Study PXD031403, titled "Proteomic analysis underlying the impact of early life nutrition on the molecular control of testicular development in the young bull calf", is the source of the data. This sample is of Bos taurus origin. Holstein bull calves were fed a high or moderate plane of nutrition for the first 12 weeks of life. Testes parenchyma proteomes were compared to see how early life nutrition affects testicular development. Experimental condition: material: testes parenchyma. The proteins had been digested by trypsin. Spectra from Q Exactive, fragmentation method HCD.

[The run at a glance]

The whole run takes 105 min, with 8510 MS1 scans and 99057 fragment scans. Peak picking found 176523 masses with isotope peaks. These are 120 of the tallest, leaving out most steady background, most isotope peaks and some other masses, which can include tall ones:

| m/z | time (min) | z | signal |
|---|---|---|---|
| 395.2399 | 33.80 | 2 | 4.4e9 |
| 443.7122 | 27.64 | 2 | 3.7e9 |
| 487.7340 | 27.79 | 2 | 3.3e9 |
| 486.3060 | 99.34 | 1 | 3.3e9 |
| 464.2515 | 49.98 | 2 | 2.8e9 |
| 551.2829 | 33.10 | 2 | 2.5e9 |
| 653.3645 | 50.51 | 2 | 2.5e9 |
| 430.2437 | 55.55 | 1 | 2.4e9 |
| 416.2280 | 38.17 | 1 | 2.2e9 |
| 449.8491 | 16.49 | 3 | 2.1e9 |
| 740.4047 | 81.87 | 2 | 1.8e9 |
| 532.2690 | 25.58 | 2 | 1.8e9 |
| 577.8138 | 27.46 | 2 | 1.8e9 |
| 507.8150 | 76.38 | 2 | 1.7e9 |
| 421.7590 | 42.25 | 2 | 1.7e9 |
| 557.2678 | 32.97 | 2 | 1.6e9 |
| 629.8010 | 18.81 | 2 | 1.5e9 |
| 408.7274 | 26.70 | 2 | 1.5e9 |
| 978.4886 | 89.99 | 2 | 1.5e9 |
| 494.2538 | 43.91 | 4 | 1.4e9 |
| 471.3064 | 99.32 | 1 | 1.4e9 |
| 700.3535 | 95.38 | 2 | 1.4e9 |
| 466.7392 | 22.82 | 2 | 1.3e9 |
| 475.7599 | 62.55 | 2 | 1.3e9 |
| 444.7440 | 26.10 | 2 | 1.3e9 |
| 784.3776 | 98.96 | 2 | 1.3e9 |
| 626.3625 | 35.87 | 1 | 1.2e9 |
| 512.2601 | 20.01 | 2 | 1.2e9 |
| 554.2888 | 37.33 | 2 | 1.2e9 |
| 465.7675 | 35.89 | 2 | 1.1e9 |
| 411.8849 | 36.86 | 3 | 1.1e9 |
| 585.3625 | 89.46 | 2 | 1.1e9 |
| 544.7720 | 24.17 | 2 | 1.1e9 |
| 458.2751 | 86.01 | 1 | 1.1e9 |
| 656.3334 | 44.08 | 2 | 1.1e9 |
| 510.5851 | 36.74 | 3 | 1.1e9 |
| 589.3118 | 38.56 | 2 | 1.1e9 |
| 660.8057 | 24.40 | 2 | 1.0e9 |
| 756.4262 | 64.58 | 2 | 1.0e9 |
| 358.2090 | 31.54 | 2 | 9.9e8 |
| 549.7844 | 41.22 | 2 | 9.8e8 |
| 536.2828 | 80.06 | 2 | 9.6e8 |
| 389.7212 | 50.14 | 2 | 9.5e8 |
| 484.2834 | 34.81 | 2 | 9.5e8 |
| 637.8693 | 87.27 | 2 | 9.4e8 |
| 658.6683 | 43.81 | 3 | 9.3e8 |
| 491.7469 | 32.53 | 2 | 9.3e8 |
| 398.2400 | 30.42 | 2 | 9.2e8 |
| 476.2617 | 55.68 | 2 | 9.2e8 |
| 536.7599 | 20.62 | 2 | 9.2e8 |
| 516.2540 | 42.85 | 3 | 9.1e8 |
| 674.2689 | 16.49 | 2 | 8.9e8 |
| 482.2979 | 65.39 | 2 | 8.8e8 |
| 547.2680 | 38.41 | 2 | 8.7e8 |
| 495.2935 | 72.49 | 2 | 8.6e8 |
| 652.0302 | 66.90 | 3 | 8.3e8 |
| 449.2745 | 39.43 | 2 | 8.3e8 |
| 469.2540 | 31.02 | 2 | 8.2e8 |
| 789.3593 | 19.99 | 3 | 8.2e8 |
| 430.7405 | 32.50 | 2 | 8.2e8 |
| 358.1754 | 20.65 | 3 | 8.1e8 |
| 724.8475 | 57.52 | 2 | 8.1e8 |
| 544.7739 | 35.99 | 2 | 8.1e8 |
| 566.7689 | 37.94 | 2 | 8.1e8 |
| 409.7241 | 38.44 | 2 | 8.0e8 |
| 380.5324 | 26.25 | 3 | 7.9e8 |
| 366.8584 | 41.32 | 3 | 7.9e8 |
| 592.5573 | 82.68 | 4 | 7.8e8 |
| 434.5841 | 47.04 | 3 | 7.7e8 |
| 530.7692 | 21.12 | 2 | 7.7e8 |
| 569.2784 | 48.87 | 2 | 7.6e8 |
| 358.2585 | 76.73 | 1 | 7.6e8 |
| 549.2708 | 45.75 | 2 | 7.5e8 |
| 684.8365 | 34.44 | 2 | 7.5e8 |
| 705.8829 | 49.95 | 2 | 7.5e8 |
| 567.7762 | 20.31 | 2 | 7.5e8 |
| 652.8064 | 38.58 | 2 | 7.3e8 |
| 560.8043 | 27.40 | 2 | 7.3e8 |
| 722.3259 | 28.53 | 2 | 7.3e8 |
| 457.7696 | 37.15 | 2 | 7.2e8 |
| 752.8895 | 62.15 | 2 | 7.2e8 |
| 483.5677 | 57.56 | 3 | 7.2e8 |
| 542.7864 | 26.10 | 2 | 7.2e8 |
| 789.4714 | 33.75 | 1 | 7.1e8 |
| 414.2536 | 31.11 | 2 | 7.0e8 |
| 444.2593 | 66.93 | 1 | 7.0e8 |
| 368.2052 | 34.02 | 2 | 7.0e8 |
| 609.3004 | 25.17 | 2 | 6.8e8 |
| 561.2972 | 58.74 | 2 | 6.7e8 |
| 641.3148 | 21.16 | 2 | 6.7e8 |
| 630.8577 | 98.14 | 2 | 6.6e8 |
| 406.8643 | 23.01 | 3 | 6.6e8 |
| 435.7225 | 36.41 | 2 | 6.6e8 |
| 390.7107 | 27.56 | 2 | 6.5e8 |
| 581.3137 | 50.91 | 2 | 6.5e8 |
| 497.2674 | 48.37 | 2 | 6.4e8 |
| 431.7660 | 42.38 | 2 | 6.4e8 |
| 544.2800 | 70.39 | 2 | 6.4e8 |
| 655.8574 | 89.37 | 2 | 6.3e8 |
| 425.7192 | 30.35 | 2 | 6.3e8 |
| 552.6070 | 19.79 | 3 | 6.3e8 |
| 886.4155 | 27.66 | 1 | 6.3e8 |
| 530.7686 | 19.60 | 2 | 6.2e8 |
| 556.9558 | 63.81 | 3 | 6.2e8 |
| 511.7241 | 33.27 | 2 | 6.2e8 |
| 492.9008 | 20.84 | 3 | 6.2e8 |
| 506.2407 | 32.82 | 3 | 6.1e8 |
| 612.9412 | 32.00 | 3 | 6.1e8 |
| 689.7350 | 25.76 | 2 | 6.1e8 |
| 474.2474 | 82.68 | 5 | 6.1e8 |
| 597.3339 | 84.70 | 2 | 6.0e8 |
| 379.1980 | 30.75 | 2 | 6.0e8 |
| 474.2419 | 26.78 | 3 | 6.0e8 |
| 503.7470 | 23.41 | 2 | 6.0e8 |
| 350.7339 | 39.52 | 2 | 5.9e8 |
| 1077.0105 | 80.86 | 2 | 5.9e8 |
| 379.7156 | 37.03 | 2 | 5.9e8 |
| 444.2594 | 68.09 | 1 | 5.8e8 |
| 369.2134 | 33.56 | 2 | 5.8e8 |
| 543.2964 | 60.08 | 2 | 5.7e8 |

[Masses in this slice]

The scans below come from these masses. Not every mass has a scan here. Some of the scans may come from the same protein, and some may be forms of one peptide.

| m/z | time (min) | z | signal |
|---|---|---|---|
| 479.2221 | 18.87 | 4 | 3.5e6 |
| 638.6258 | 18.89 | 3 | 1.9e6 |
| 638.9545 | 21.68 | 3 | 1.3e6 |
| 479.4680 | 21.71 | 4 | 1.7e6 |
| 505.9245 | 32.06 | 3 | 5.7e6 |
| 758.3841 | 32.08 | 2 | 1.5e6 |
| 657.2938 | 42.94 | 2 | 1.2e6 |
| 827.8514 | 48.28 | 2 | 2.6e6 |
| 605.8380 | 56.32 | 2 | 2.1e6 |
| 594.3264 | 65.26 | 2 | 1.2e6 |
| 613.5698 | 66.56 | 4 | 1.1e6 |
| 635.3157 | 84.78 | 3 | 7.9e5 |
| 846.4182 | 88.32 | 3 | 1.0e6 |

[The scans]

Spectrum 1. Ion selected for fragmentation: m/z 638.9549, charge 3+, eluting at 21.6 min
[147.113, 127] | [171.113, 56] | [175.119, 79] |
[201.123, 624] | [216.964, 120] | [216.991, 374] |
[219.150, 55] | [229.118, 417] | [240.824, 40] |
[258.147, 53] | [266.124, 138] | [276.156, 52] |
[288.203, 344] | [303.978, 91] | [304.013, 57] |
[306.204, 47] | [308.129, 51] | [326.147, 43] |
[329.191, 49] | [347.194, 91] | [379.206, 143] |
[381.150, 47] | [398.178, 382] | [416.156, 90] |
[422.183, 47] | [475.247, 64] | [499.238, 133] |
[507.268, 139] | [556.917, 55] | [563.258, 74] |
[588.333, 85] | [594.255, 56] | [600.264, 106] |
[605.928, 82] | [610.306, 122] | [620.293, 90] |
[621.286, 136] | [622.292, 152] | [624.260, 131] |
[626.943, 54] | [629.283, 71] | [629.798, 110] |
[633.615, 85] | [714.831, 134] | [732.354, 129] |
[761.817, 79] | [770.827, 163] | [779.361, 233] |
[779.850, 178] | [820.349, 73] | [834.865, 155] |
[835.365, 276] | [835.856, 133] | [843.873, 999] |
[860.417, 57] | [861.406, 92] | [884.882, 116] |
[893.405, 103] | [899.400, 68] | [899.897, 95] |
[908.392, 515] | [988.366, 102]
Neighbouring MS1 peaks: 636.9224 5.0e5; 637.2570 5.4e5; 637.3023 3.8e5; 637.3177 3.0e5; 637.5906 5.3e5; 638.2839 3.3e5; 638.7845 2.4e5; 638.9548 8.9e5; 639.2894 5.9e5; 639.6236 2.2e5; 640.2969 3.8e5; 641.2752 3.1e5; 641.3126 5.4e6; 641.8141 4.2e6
What each peak is: 843.873 -> y13++; 201.123 -> a2; 908.392 -> y14++; 229.118 -> b2; 835.365 -> y13-NH3++; 779.361 -> y12++; 770.827 -> y12-NH3++; 834.865 -> y13-H2O++; 379.206 -> internal HLQ; 714.831 -> y11++; 147.113 -> y1; 884.882 -> b14++; 899.897 -> y14-NH3++; 347.194 -> y3; 588.333 -> y5; 605.928 -> y14+++; 820.349 -> b13++; 899.400 -> y14-H2O++; 475.247 -> y4; 258.147 -> y2-H2O; 276.156 -> y2
Leading candidate: VEEEEERC[Carbamidomethyl]Q[Deamidated]HLQAEK (0.90)
Source protein: Myosin-9 (MYH9, F1MQ37)

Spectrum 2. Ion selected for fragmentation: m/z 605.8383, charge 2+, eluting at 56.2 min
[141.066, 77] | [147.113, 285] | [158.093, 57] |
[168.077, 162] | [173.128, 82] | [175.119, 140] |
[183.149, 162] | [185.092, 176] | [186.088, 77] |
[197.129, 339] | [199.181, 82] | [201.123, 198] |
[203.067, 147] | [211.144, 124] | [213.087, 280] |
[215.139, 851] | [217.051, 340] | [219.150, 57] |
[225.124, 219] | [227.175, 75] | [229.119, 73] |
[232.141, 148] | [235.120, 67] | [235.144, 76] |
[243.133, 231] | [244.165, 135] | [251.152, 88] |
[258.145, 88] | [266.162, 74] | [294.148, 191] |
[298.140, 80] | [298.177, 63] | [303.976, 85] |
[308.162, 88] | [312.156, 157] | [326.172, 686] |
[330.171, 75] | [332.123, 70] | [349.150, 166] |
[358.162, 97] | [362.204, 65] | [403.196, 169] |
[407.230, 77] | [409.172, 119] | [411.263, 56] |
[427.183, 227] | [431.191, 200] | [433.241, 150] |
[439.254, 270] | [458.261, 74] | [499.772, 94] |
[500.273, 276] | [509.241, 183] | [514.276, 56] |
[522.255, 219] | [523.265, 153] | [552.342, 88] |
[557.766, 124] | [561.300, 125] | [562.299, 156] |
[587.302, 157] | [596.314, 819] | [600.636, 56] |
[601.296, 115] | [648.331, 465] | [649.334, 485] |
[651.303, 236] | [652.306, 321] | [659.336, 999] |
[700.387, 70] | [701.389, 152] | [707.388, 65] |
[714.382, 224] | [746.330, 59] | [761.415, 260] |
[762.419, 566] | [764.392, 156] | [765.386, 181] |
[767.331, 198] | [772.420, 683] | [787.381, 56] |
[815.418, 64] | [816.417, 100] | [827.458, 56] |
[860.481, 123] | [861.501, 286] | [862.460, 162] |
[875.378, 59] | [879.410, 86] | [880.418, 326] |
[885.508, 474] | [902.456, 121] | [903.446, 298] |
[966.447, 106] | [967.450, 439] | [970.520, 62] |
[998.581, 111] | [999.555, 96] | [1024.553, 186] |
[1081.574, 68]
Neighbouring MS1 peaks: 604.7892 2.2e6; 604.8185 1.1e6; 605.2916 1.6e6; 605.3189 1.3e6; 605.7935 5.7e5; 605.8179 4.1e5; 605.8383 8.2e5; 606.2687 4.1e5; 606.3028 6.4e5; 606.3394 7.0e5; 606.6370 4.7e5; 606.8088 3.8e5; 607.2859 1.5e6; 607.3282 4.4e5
What each peak is: 659.336 -> y6; 326.172 -> b3; 772.420 -> y7; 885.508 -> y8; 147.113 -> y1; 213.087 -> b2; 439.254 -> b4; 185.092 -> a2; 433.241 -> y4; 998.581 -> y9; 258.145 -> y2-NH3; 308.162 -> b3-H2O; 552.342 -> b5; 298.140 -> internal PEA; 330.171 -> y6++; 362.204 -> y3; 298.177 -> a3; 411.263 -> a4
Leading candidate: DPIILPEASQK (0.99)
Source protein: protein-tyrosine-phosphatase (PTPN12, A0A3Q1M0B4)
Another precursor seems to contribute: QGYVLSSIEGR (2+), giving 175.119 -> y1; 186.088 -> b2; 232.141 -> y2; 349.150 -> b3; 561.300 -> b5; 648.331 -> b6; 761.415 -> y7; 860.481 -> y8

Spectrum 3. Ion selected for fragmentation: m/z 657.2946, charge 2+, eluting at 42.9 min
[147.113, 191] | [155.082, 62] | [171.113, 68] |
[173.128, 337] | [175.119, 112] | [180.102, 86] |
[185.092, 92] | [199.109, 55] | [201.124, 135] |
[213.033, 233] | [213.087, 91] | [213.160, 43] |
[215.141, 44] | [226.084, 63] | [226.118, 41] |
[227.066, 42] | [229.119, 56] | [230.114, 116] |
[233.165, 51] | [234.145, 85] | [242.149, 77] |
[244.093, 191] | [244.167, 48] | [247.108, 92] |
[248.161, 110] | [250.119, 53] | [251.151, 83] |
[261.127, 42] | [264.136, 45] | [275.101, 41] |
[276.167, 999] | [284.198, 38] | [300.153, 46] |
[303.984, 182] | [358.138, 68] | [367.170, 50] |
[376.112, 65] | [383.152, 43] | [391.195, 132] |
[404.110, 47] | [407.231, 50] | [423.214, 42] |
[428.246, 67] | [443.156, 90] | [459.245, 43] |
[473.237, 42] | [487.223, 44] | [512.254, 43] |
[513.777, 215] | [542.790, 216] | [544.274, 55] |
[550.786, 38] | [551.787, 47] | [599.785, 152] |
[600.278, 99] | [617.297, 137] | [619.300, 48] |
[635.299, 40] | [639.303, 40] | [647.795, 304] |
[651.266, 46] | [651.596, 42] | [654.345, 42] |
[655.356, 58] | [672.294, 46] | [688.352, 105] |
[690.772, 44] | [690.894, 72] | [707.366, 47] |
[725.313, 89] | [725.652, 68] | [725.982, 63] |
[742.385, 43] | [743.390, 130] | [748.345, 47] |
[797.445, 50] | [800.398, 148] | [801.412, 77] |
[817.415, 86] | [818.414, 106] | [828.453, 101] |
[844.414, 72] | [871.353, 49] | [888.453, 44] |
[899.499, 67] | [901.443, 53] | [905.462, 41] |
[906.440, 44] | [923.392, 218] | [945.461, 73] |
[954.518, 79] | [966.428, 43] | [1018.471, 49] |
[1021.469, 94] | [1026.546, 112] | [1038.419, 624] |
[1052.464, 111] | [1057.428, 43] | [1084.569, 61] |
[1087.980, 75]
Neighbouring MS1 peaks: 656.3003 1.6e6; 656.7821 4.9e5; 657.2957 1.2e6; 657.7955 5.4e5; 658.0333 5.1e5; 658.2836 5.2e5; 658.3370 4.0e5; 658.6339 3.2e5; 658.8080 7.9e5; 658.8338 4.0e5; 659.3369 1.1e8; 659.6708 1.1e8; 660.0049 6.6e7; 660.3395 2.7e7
What each peak is: 276.167 -> y2; 1038.419 -> b8; 923.392 -> b7; 599.785 -> y9++; 391.195 -> y3; 175.119 -> y1; 1018.471 -> y8-NH3; 619.300 -> y5; 748.345 -> y6
Leading candidate: DYMRELDDTR (0.99)
Source protein: Myosin-9 (MYH9, F1MQ37)

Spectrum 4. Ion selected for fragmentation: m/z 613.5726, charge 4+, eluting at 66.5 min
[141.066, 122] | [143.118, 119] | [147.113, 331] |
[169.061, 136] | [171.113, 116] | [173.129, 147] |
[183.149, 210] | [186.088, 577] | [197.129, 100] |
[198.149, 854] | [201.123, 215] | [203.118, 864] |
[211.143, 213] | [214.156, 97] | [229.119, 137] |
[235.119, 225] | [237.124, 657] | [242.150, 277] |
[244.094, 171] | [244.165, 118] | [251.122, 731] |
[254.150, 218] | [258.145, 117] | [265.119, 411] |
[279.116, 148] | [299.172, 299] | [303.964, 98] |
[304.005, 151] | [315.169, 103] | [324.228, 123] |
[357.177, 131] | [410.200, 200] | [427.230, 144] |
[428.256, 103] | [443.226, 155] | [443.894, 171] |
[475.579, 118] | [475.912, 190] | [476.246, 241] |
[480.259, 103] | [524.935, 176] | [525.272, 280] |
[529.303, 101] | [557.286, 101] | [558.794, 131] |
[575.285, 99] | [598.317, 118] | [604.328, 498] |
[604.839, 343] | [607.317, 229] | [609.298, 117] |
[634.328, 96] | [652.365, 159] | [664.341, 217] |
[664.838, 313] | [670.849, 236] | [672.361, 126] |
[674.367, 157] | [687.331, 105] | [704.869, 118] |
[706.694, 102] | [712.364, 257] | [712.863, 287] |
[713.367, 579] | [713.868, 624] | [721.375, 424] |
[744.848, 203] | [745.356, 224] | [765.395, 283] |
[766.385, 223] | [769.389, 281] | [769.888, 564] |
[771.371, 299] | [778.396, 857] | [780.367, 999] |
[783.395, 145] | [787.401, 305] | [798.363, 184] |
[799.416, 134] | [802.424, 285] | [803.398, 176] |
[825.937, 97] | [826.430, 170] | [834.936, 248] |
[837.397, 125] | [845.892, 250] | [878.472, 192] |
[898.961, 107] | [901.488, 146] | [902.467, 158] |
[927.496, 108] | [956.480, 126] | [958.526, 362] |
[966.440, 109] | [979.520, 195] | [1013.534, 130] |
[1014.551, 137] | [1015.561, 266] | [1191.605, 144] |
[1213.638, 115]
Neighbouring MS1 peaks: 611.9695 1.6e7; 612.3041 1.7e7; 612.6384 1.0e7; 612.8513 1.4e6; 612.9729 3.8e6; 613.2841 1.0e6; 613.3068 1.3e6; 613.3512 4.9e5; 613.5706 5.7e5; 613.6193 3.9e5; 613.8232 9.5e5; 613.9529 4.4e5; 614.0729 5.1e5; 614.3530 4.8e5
What each peak is: 778.396 -> y13++; 186.088 -> b2; 769.888 -> y13-NH3++; 604.328 -> y10-H2O++; 721.375 -> y12++; 147.113 -> y1; 299.172 -> b3; 712.863 -> y12-NH3++; 765.395 -> b7-H2O; 769.389 -> y13-H2O++; 712.364 -> y12-H2O++; 834.936 -> y14++; 670.849 -> y11++; 410.200 -> b4-NH3; 878.472 -> b8-H2O; 826.430 -> y14-NH3++; 443.226 -> y7++; 783.395 -> b7; 427.230 -> b4; 169.061 -> b2-NH3; 357.177 -> internal QID; 956.480 -> y16++; 258.145 -> y2-NH3; 898.961 -> y15++; 825.937 -> y14-H2O++
Leading candidate: ANLQIDQLNTDLNLERSHTQK (0.99)
Source protein: Myosin-9 (MYH9, F1MQ37)
Another precursor seems to contribute: FMADC[Carbamidomethyl]PHTIGVEFGTR (3+), giving 279.116 -> b2; 480.259 -> y4; 609.298 -> y5; 979.520 -> y9; 1213.638 -> y11

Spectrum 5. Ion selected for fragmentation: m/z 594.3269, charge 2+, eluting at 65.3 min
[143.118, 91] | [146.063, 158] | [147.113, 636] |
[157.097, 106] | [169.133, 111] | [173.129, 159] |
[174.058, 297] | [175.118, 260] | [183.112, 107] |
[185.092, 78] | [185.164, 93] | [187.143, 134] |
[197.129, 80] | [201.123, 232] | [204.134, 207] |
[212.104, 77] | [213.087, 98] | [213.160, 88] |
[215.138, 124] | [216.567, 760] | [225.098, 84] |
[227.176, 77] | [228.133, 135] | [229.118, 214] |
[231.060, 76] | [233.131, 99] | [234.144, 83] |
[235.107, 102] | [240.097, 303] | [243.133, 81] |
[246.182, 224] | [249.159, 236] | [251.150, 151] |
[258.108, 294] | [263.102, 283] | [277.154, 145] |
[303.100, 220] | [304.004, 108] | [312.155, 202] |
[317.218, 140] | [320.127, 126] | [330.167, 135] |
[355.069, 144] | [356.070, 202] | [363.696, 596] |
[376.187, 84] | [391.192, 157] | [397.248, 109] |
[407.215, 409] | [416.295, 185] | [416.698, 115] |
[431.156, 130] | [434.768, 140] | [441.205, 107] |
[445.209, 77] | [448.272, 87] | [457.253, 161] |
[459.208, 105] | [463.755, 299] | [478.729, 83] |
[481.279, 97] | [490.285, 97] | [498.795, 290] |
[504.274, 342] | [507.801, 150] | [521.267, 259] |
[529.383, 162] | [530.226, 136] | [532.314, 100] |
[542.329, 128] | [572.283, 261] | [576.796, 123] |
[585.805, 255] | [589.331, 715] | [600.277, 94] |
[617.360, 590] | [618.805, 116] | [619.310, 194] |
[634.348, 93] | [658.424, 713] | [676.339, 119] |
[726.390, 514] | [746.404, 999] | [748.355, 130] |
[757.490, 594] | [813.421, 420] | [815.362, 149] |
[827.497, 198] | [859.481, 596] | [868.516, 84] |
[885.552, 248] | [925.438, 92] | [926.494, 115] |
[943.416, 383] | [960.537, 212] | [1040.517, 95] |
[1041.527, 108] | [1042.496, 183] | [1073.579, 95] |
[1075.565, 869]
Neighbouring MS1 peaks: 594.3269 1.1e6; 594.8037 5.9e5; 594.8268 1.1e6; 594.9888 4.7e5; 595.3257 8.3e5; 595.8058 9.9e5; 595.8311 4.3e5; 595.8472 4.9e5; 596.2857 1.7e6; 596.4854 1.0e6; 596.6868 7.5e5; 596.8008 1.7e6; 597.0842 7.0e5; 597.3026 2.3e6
What each peak is: 658.424 -> y5; 147.113 -> y1; 757.490 -> y6; 174.058 -> b1; 498.795 -> y8-H2O++; 521.267 -> b8++; 585.805 -> precursor-NH3++; 885.552 -> y7; 303.100 -> b2; 416.295 -> y3; 529.383 -> y4; 146.063 -> a1; 507.801 -> y8++; 434.768 -> y7-NH3++; 530.226 -> b4; 431.156 -> b3; 1041.527 -> b8; 868.516 -> y7-NH3
Leading candidate: [Acetyl]-MEQVEILRK (0.99)
Source protein: protein-tyrosine-phosphatase (PTPN12, A0A3Q1M0B4)
Another precursor seems to contribute: IDTIEIITDR (2+), giving 175.118 -> y1; 229.118 -> b2; 330.167 -> b3; 391.192 -> y3; 504.274 -> y4; 617.360 -> y5; 746.404 -> y6; 859.481 -> y7; 960.537 -> y8; 1075.565 -> y9

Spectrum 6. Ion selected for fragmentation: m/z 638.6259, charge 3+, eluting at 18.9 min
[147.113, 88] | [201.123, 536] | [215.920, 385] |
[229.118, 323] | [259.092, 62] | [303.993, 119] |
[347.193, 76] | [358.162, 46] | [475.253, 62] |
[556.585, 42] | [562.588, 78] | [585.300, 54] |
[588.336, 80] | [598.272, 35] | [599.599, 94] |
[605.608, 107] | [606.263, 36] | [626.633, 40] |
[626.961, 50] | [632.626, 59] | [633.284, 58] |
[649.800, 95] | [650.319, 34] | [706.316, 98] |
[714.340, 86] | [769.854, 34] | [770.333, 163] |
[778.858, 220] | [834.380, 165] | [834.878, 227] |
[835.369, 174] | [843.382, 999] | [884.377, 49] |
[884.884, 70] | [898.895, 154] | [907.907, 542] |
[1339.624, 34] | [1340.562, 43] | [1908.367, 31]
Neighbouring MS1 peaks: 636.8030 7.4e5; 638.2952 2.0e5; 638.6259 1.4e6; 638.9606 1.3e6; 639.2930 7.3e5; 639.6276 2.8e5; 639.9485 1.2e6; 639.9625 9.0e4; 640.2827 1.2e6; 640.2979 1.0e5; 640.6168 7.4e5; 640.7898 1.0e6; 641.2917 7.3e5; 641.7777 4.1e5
Compared with scan 1, this peptide measures about 0.99 Da lighter. Shared peaks include scan 1's b2, y1, y3, y4 and y5. Shifted by that mass, divided by the ion's charge: scan 1's b14++ to 884.377, y11++ to 714.340, y12++ to 778.858, y13++ to 843.382, y14++ to 907.907.
What each peak is: 843.382 -> y13++; 907.907 -> y14++; 201.123 -> a2; 229.118 -> b2; 834.878 -> y13-NH3++; 778.858 -> y12++; 834.380 -> y13-H2O++; 898.895 -> y14-H2O++; 605.608 -> y14+++; 147.113 -> y1; 714.340 -> y11++; 588.336 -> y5; 562.588 -> y13+++; 347.193 -> y3; 884.884 -> b14++ 13C; 259.092 -> internal EE; 475.253 -> y4; 632.626 -> precursor-H2O+++; 585.300 -> y9++; 884.377 -> b14++; 358.162 -> b3; 769.854 -> y12-H2O++
Leading candidate: VEEEEERC[Carbamidomethyl]QHLQAEK (0.99)
Source protein: Myosin-9 (MYH9, F1MQ37)

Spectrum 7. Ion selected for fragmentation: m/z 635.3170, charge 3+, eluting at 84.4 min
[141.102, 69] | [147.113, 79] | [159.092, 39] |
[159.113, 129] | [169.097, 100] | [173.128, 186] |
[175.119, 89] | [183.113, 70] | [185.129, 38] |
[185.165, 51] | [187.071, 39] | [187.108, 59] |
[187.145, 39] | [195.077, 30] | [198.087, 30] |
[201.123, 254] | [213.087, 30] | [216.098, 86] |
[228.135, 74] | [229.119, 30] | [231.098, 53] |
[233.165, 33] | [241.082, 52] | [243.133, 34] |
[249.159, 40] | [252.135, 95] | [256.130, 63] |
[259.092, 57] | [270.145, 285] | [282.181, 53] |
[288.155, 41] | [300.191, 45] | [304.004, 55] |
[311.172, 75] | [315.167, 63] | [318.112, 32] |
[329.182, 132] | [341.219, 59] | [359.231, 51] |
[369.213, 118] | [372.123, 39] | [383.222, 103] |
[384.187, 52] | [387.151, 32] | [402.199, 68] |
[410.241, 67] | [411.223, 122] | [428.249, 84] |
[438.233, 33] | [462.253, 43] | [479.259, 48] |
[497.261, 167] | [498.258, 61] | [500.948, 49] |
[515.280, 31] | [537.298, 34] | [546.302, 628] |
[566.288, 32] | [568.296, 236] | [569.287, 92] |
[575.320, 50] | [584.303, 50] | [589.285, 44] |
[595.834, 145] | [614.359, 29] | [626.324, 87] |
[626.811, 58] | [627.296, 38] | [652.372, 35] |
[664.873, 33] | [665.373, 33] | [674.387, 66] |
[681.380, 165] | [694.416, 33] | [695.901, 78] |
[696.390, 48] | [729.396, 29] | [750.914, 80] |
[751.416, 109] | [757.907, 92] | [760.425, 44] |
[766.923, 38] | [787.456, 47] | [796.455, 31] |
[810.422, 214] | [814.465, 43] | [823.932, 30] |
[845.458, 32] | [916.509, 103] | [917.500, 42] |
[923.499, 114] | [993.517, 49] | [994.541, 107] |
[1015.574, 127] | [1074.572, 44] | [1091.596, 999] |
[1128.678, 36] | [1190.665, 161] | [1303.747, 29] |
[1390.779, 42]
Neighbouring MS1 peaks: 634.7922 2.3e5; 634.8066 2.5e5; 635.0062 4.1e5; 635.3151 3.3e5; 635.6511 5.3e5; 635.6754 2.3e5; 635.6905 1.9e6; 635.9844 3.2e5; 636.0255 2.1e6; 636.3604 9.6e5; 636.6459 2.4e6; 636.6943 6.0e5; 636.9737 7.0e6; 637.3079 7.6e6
What each peak is: 329.182 -> y6-NH3++; 1015.574 -> y9; 916.509 -> y8; 757.907 -> y14++; 147.113 -> y1; 674.387 -> y6; 259.092 -> b2; 231.098 -> a2; 241.082 -> b2-H2O; 575.320 -> y5; 787.456 -> y7; 288.155 -> y5++; 372.123 -> b3-H2O; 1128.678 -> y10; 665.373 -> y12++ 13C; 664.873 -> y12++; 729.396 -> y13++
Leading candidate: EEMGEEAIVELVENGKK (0.90)
Source protein: Myosin-9 (MYH9, F1MQ37)
Another precursor seems to contribute: ISSVQSIVPALEIANAHR (3+), giving 175.119 -> y1; 201.123 -> b2; 497.261 -> y4; 515.280 -> b5; 568.296 -> y5; 681.380 -> y6; 810.422 -> y7; 814.465 -> b8; 923.499 -> y8; 994.541 -> y9; 1091.596 -> y10; 1190.665 -> y11; 1303.747 -> y12; 1390.779 -> y13

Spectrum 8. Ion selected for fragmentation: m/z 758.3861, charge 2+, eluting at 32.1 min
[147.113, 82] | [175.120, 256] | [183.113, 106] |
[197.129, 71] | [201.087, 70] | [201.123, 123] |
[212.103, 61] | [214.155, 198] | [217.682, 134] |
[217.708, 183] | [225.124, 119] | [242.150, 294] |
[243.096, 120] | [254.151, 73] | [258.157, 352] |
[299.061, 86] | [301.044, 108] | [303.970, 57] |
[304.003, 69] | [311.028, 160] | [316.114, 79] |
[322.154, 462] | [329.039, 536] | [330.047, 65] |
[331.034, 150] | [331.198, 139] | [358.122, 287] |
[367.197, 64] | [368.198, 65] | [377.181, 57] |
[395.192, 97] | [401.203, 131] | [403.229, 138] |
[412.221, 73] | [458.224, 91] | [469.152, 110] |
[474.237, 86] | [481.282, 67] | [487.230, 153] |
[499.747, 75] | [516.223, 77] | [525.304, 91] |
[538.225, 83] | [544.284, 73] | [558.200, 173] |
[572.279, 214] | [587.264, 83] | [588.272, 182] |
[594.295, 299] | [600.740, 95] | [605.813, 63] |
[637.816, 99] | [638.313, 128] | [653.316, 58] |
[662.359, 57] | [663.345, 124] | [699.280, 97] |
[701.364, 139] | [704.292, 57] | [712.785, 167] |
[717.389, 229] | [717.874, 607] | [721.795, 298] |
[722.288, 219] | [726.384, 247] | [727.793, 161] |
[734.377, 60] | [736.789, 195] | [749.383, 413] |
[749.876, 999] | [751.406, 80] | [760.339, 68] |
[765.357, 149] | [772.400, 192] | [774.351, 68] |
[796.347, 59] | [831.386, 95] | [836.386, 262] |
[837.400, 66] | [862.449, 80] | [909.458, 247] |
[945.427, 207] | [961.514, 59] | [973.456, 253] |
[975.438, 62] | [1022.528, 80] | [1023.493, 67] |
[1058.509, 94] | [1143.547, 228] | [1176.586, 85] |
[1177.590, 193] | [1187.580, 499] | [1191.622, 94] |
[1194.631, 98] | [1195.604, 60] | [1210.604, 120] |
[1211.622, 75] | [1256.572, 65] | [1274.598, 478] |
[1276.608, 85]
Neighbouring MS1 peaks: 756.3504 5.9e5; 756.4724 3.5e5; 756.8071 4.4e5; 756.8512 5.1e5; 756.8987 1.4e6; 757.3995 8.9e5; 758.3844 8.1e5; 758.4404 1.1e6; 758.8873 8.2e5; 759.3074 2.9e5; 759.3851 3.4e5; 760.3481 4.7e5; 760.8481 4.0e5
What each peak is: 749.876 -> precursor-NH3++; 1187.580 -> y10; 1274.598 -> y11; 322.154 -> y2; 749.383 -> precursor-H2O++; 258.157 -> y2-CH4SO; 594.295 -> y10++; 242.150 -> b2; 836.386 -> y7; 175.120 -> y1; 973.456 -> y8; 726.384 -> precursor-CH4SO++; 909.458 -> y8-CH4SO; 214.155 -> a2; 1177.590 -> b11-NH3; 772.400 -> y7-CH4SO; 487.230 -> y8++; 765.357 -> y6; 638.313 -> y11++ 13C; 663.345 -> b6-NH3; 225.124 -> b2-NH3; 637.816 -> y11++; 1194.631 -> b11; 525.304 -> b5-H2O; 1176.586 -> b11-H2O; 538.225 -> y4; 862.449 -> b8-NH3; 751.406 -> b7; 412.221 -> b4-H2O; 367.197 -> b7-H2O++; 605.813 -> y11-CH4SO++; 734.377 -> b7-NH3; 961.514 -> b9-NH3; 662.359 -> b6-H2O
Leading candidate: QISTLHAQVTDM[Oxidation]R (0.99)
Source protein: Myosin-9 (MYH9, F1MQ37)
Another precursor seems to contribute: LQSEINAEDANPSK (2+), giving 147.113 -> y1; 331.198 -> y3; 458.224 -> b4; 831.386 -> y8; 945.427 -> y9; 1058.509 -> y10

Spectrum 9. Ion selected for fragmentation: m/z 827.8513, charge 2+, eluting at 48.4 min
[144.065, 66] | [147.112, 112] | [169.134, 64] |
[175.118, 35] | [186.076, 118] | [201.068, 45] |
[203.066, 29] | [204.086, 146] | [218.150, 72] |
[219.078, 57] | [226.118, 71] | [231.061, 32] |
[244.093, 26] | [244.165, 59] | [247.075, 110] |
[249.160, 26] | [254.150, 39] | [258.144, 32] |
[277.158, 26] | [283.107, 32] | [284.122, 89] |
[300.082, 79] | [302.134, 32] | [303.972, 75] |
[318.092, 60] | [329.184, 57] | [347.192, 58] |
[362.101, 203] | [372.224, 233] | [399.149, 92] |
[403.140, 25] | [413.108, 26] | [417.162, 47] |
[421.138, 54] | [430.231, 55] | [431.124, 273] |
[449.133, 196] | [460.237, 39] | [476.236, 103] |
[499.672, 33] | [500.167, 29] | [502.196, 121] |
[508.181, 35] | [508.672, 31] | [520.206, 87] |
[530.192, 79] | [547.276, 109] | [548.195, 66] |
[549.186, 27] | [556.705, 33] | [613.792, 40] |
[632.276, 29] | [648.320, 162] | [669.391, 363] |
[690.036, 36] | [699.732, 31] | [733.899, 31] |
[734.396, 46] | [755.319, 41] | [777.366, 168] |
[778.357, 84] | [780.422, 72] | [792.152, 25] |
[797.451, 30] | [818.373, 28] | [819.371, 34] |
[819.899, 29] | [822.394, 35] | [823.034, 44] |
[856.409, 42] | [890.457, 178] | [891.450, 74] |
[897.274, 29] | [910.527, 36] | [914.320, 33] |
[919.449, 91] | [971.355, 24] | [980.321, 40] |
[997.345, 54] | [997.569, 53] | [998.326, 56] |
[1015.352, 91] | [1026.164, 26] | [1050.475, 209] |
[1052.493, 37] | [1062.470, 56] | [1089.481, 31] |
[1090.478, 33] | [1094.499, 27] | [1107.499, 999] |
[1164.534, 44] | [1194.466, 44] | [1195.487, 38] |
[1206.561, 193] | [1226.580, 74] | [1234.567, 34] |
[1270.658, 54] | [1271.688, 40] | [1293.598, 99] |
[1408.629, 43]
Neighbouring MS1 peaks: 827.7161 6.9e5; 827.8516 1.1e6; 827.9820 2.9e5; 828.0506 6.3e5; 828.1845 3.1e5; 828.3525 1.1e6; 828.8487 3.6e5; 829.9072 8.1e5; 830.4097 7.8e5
What each peak is: 1107.499 -> y10; 431.124 -> b4-H2O; 1050.475 -> y9; 362.101 -> b3; 449.133 -> b4; 1206.561 -> y11; 777.366 -> y7; 648.320 -> y6; 147.112 -> y1; 247.075 -> b2; 547.276 -> y5; 476.236 -> y4; 1293.598 -> y12; 284.122 -> internal DSV-H2O; 520.206 -> a5; 530.192 -> b5-H2O; 300.082 -> internal DDS-H2O; 218.150 -> y2; 548.195 -> b5; 318.092 -> internal DDS; 347.192 -> y3; 329.184 -> y3-H2O; 219.078 -> a2; 421.138 -> a4; 417.162 -> internal DDSV; 1408.629 -> y13; 1090.478 -> y10-NH3; 302.134 -> internal DSV; 231.061 -> internal DD; 1089.481 -> y10-H2O; 203.066 -> internal DS
Leading candidate: MDDSVGC[Carbamidomethyl]LETAEEAK (0.99)
Source protein: Myosin-9 (MYH9, F1MQ37)

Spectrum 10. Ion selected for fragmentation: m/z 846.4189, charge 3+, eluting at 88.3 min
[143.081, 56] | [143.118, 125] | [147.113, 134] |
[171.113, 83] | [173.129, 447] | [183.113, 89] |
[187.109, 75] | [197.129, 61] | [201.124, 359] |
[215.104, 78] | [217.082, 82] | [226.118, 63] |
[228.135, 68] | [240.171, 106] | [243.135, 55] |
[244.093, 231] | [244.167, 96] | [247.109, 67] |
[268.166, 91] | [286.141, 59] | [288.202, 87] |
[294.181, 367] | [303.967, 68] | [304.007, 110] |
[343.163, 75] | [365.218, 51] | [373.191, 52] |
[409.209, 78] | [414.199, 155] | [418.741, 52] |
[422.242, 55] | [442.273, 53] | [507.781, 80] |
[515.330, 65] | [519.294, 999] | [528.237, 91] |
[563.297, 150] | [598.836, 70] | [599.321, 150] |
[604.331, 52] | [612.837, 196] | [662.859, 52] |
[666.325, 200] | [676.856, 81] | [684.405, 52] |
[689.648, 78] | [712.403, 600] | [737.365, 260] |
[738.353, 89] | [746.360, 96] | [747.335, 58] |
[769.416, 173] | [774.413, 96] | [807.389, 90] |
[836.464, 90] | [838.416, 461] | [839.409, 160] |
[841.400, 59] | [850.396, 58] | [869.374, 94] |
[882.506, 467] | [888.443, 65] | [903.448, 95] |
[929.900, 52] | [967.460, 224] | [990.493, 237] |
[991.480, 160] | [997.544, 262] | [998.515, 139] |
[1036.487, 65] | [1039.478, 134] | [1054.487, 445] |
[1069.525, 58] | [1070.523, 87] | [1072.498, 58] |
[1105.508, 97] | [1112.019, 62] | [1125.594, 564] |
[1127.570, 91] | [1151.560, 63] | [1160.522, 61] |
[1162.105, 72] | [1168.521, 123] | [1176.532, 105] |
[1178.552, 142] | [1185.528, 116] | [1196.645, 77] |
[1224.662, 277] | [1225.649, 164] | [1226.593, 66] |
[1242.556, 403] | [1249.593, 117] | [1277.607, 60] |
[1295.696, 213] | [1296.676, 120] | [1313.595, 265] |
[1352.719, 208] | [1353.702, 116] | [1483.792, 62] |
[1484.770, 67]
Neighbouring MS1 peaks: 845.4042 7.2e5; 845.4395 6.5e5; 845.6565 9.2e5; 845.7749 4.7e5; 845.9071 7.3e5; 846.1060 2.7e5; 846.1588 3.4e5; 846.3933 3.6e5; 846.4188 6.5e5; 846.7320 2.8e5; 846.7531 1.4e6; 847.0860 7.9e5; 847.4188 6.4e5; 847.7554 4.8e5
What each peak is: 519.294 -> y5; 712.403 -> b6; 1125.594 -> b10; 882.506 -> b8; 838.416 -> y8; 1054.487 -> y10; 1242.556 -> y12; 294.181 -> y2; 1224.662 -> b11; 1313.595 -> y13; 997.544 -> b9; 737.365 -> y7; 990.493 -> y10-CH4SO; 244.093 -> internal DQ; 967.460 -> y9; 1295.696 -> b12; 1352.719 -> b13; 666.325 -> y6; 612.837 -> b11++; 769.416 -> b7; 414.199 -> internal GLDQ; 599.321 -> b5; 563.297 -> b10++; 1178.552 -> y12-CH4SO; 147.113 -> y1; 143.118 -> internal IG-CO; 1168.521 -> y11-NH3; 1249.593 -> y13-CH4SO; 1185.528 -> y11; 774.413 -> y8-CH4SO; 183.113 -> y3++; 171.113 -> internal IG; 217.082 -> internal SE; 676.856 -> b13++; 215.104 -> b2; 343.163 -> internal DQV; 187.109 -> a2; 228.135 -> internal QV; 1036.487 -> y10-H2O; 226.118 -> internal PGA; 286.141 -> internal GLD; 422.242 -> y4; 373.191 -> internal PGAF; 604.331 -> b11-NH3++; 684.405 -> a6; 365.218 -> y3
Leading candidate: DVDRIIGLDQVAGMSETAM[Oxidation]PGAFK (0.99)
Source protein: Myosin-9 (MYH9, F1MQ37)

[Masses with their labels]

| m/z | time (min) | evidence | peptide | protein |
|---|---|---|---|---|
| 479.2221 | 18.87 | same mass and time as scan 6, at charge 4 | VEEEEERC[Carbamidomethyl]QHLQAEK | MYH9 |
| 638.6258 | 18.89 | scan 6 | VEEEEERC[Carbamidomethyl]QHLQAEK | MYH9 |
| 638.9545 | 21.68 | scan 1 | VEEEEERC[Carbamidomethyl]Q[Deamidated]HLQAEK | MYH9 |
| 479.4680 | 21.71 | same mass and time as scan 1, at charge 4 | VEEEEERC[Carbamidomethyl]Q[Deamidated]HLQAEK | MYH9 |
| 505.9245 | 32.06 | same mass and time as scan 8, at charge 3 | QISTLHAQVTDM[Oxidation]R | MYH9 |
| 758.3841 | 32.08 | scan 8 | QISTLHAQVTDM[Oxidation]R | MYH9 |
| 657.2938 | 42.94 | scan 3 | DYMRELDDTR | MYH9 |
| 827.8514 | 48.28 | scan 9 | MDDSVGC[Carbamidomethyl]LETAEEAK | MYH9 |
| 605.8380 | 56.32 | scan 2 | DPIILPEASQK | PTPN12 |
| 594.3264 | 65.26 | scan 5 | [Acetyl]-MEQVEILRK | PTPN12 |
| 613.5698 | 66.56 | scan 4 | ANLQIDQLNTDLNLERSHTQK | MYH9 |
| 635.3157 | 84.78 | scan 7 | EEMGEEAIVELVENGKK | MYH9 |
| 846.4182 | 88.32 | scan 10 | DVDRIIGLDQVAGMSETAM[Oxidation]PGAFK | MYH9 |

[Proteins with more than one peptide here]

- Scans 1, 3, 4, 6, 7, 8, 9 and 10: 7 peptides of Myosin-9 (MYH9, F1MQ37). These scans cover residues 48-64, 614-637, 924-938, 1358-1370, 1373-1387, 1649-1658 and 1755-1775 of its 1965 residues.
- Scans 2 and 5: 2 peptides of protein-tyrosine-phosphatase (PTPN12, A0A3Q1M0B4). These scans cover residues 1-9 and 509-519 of its 782 residues.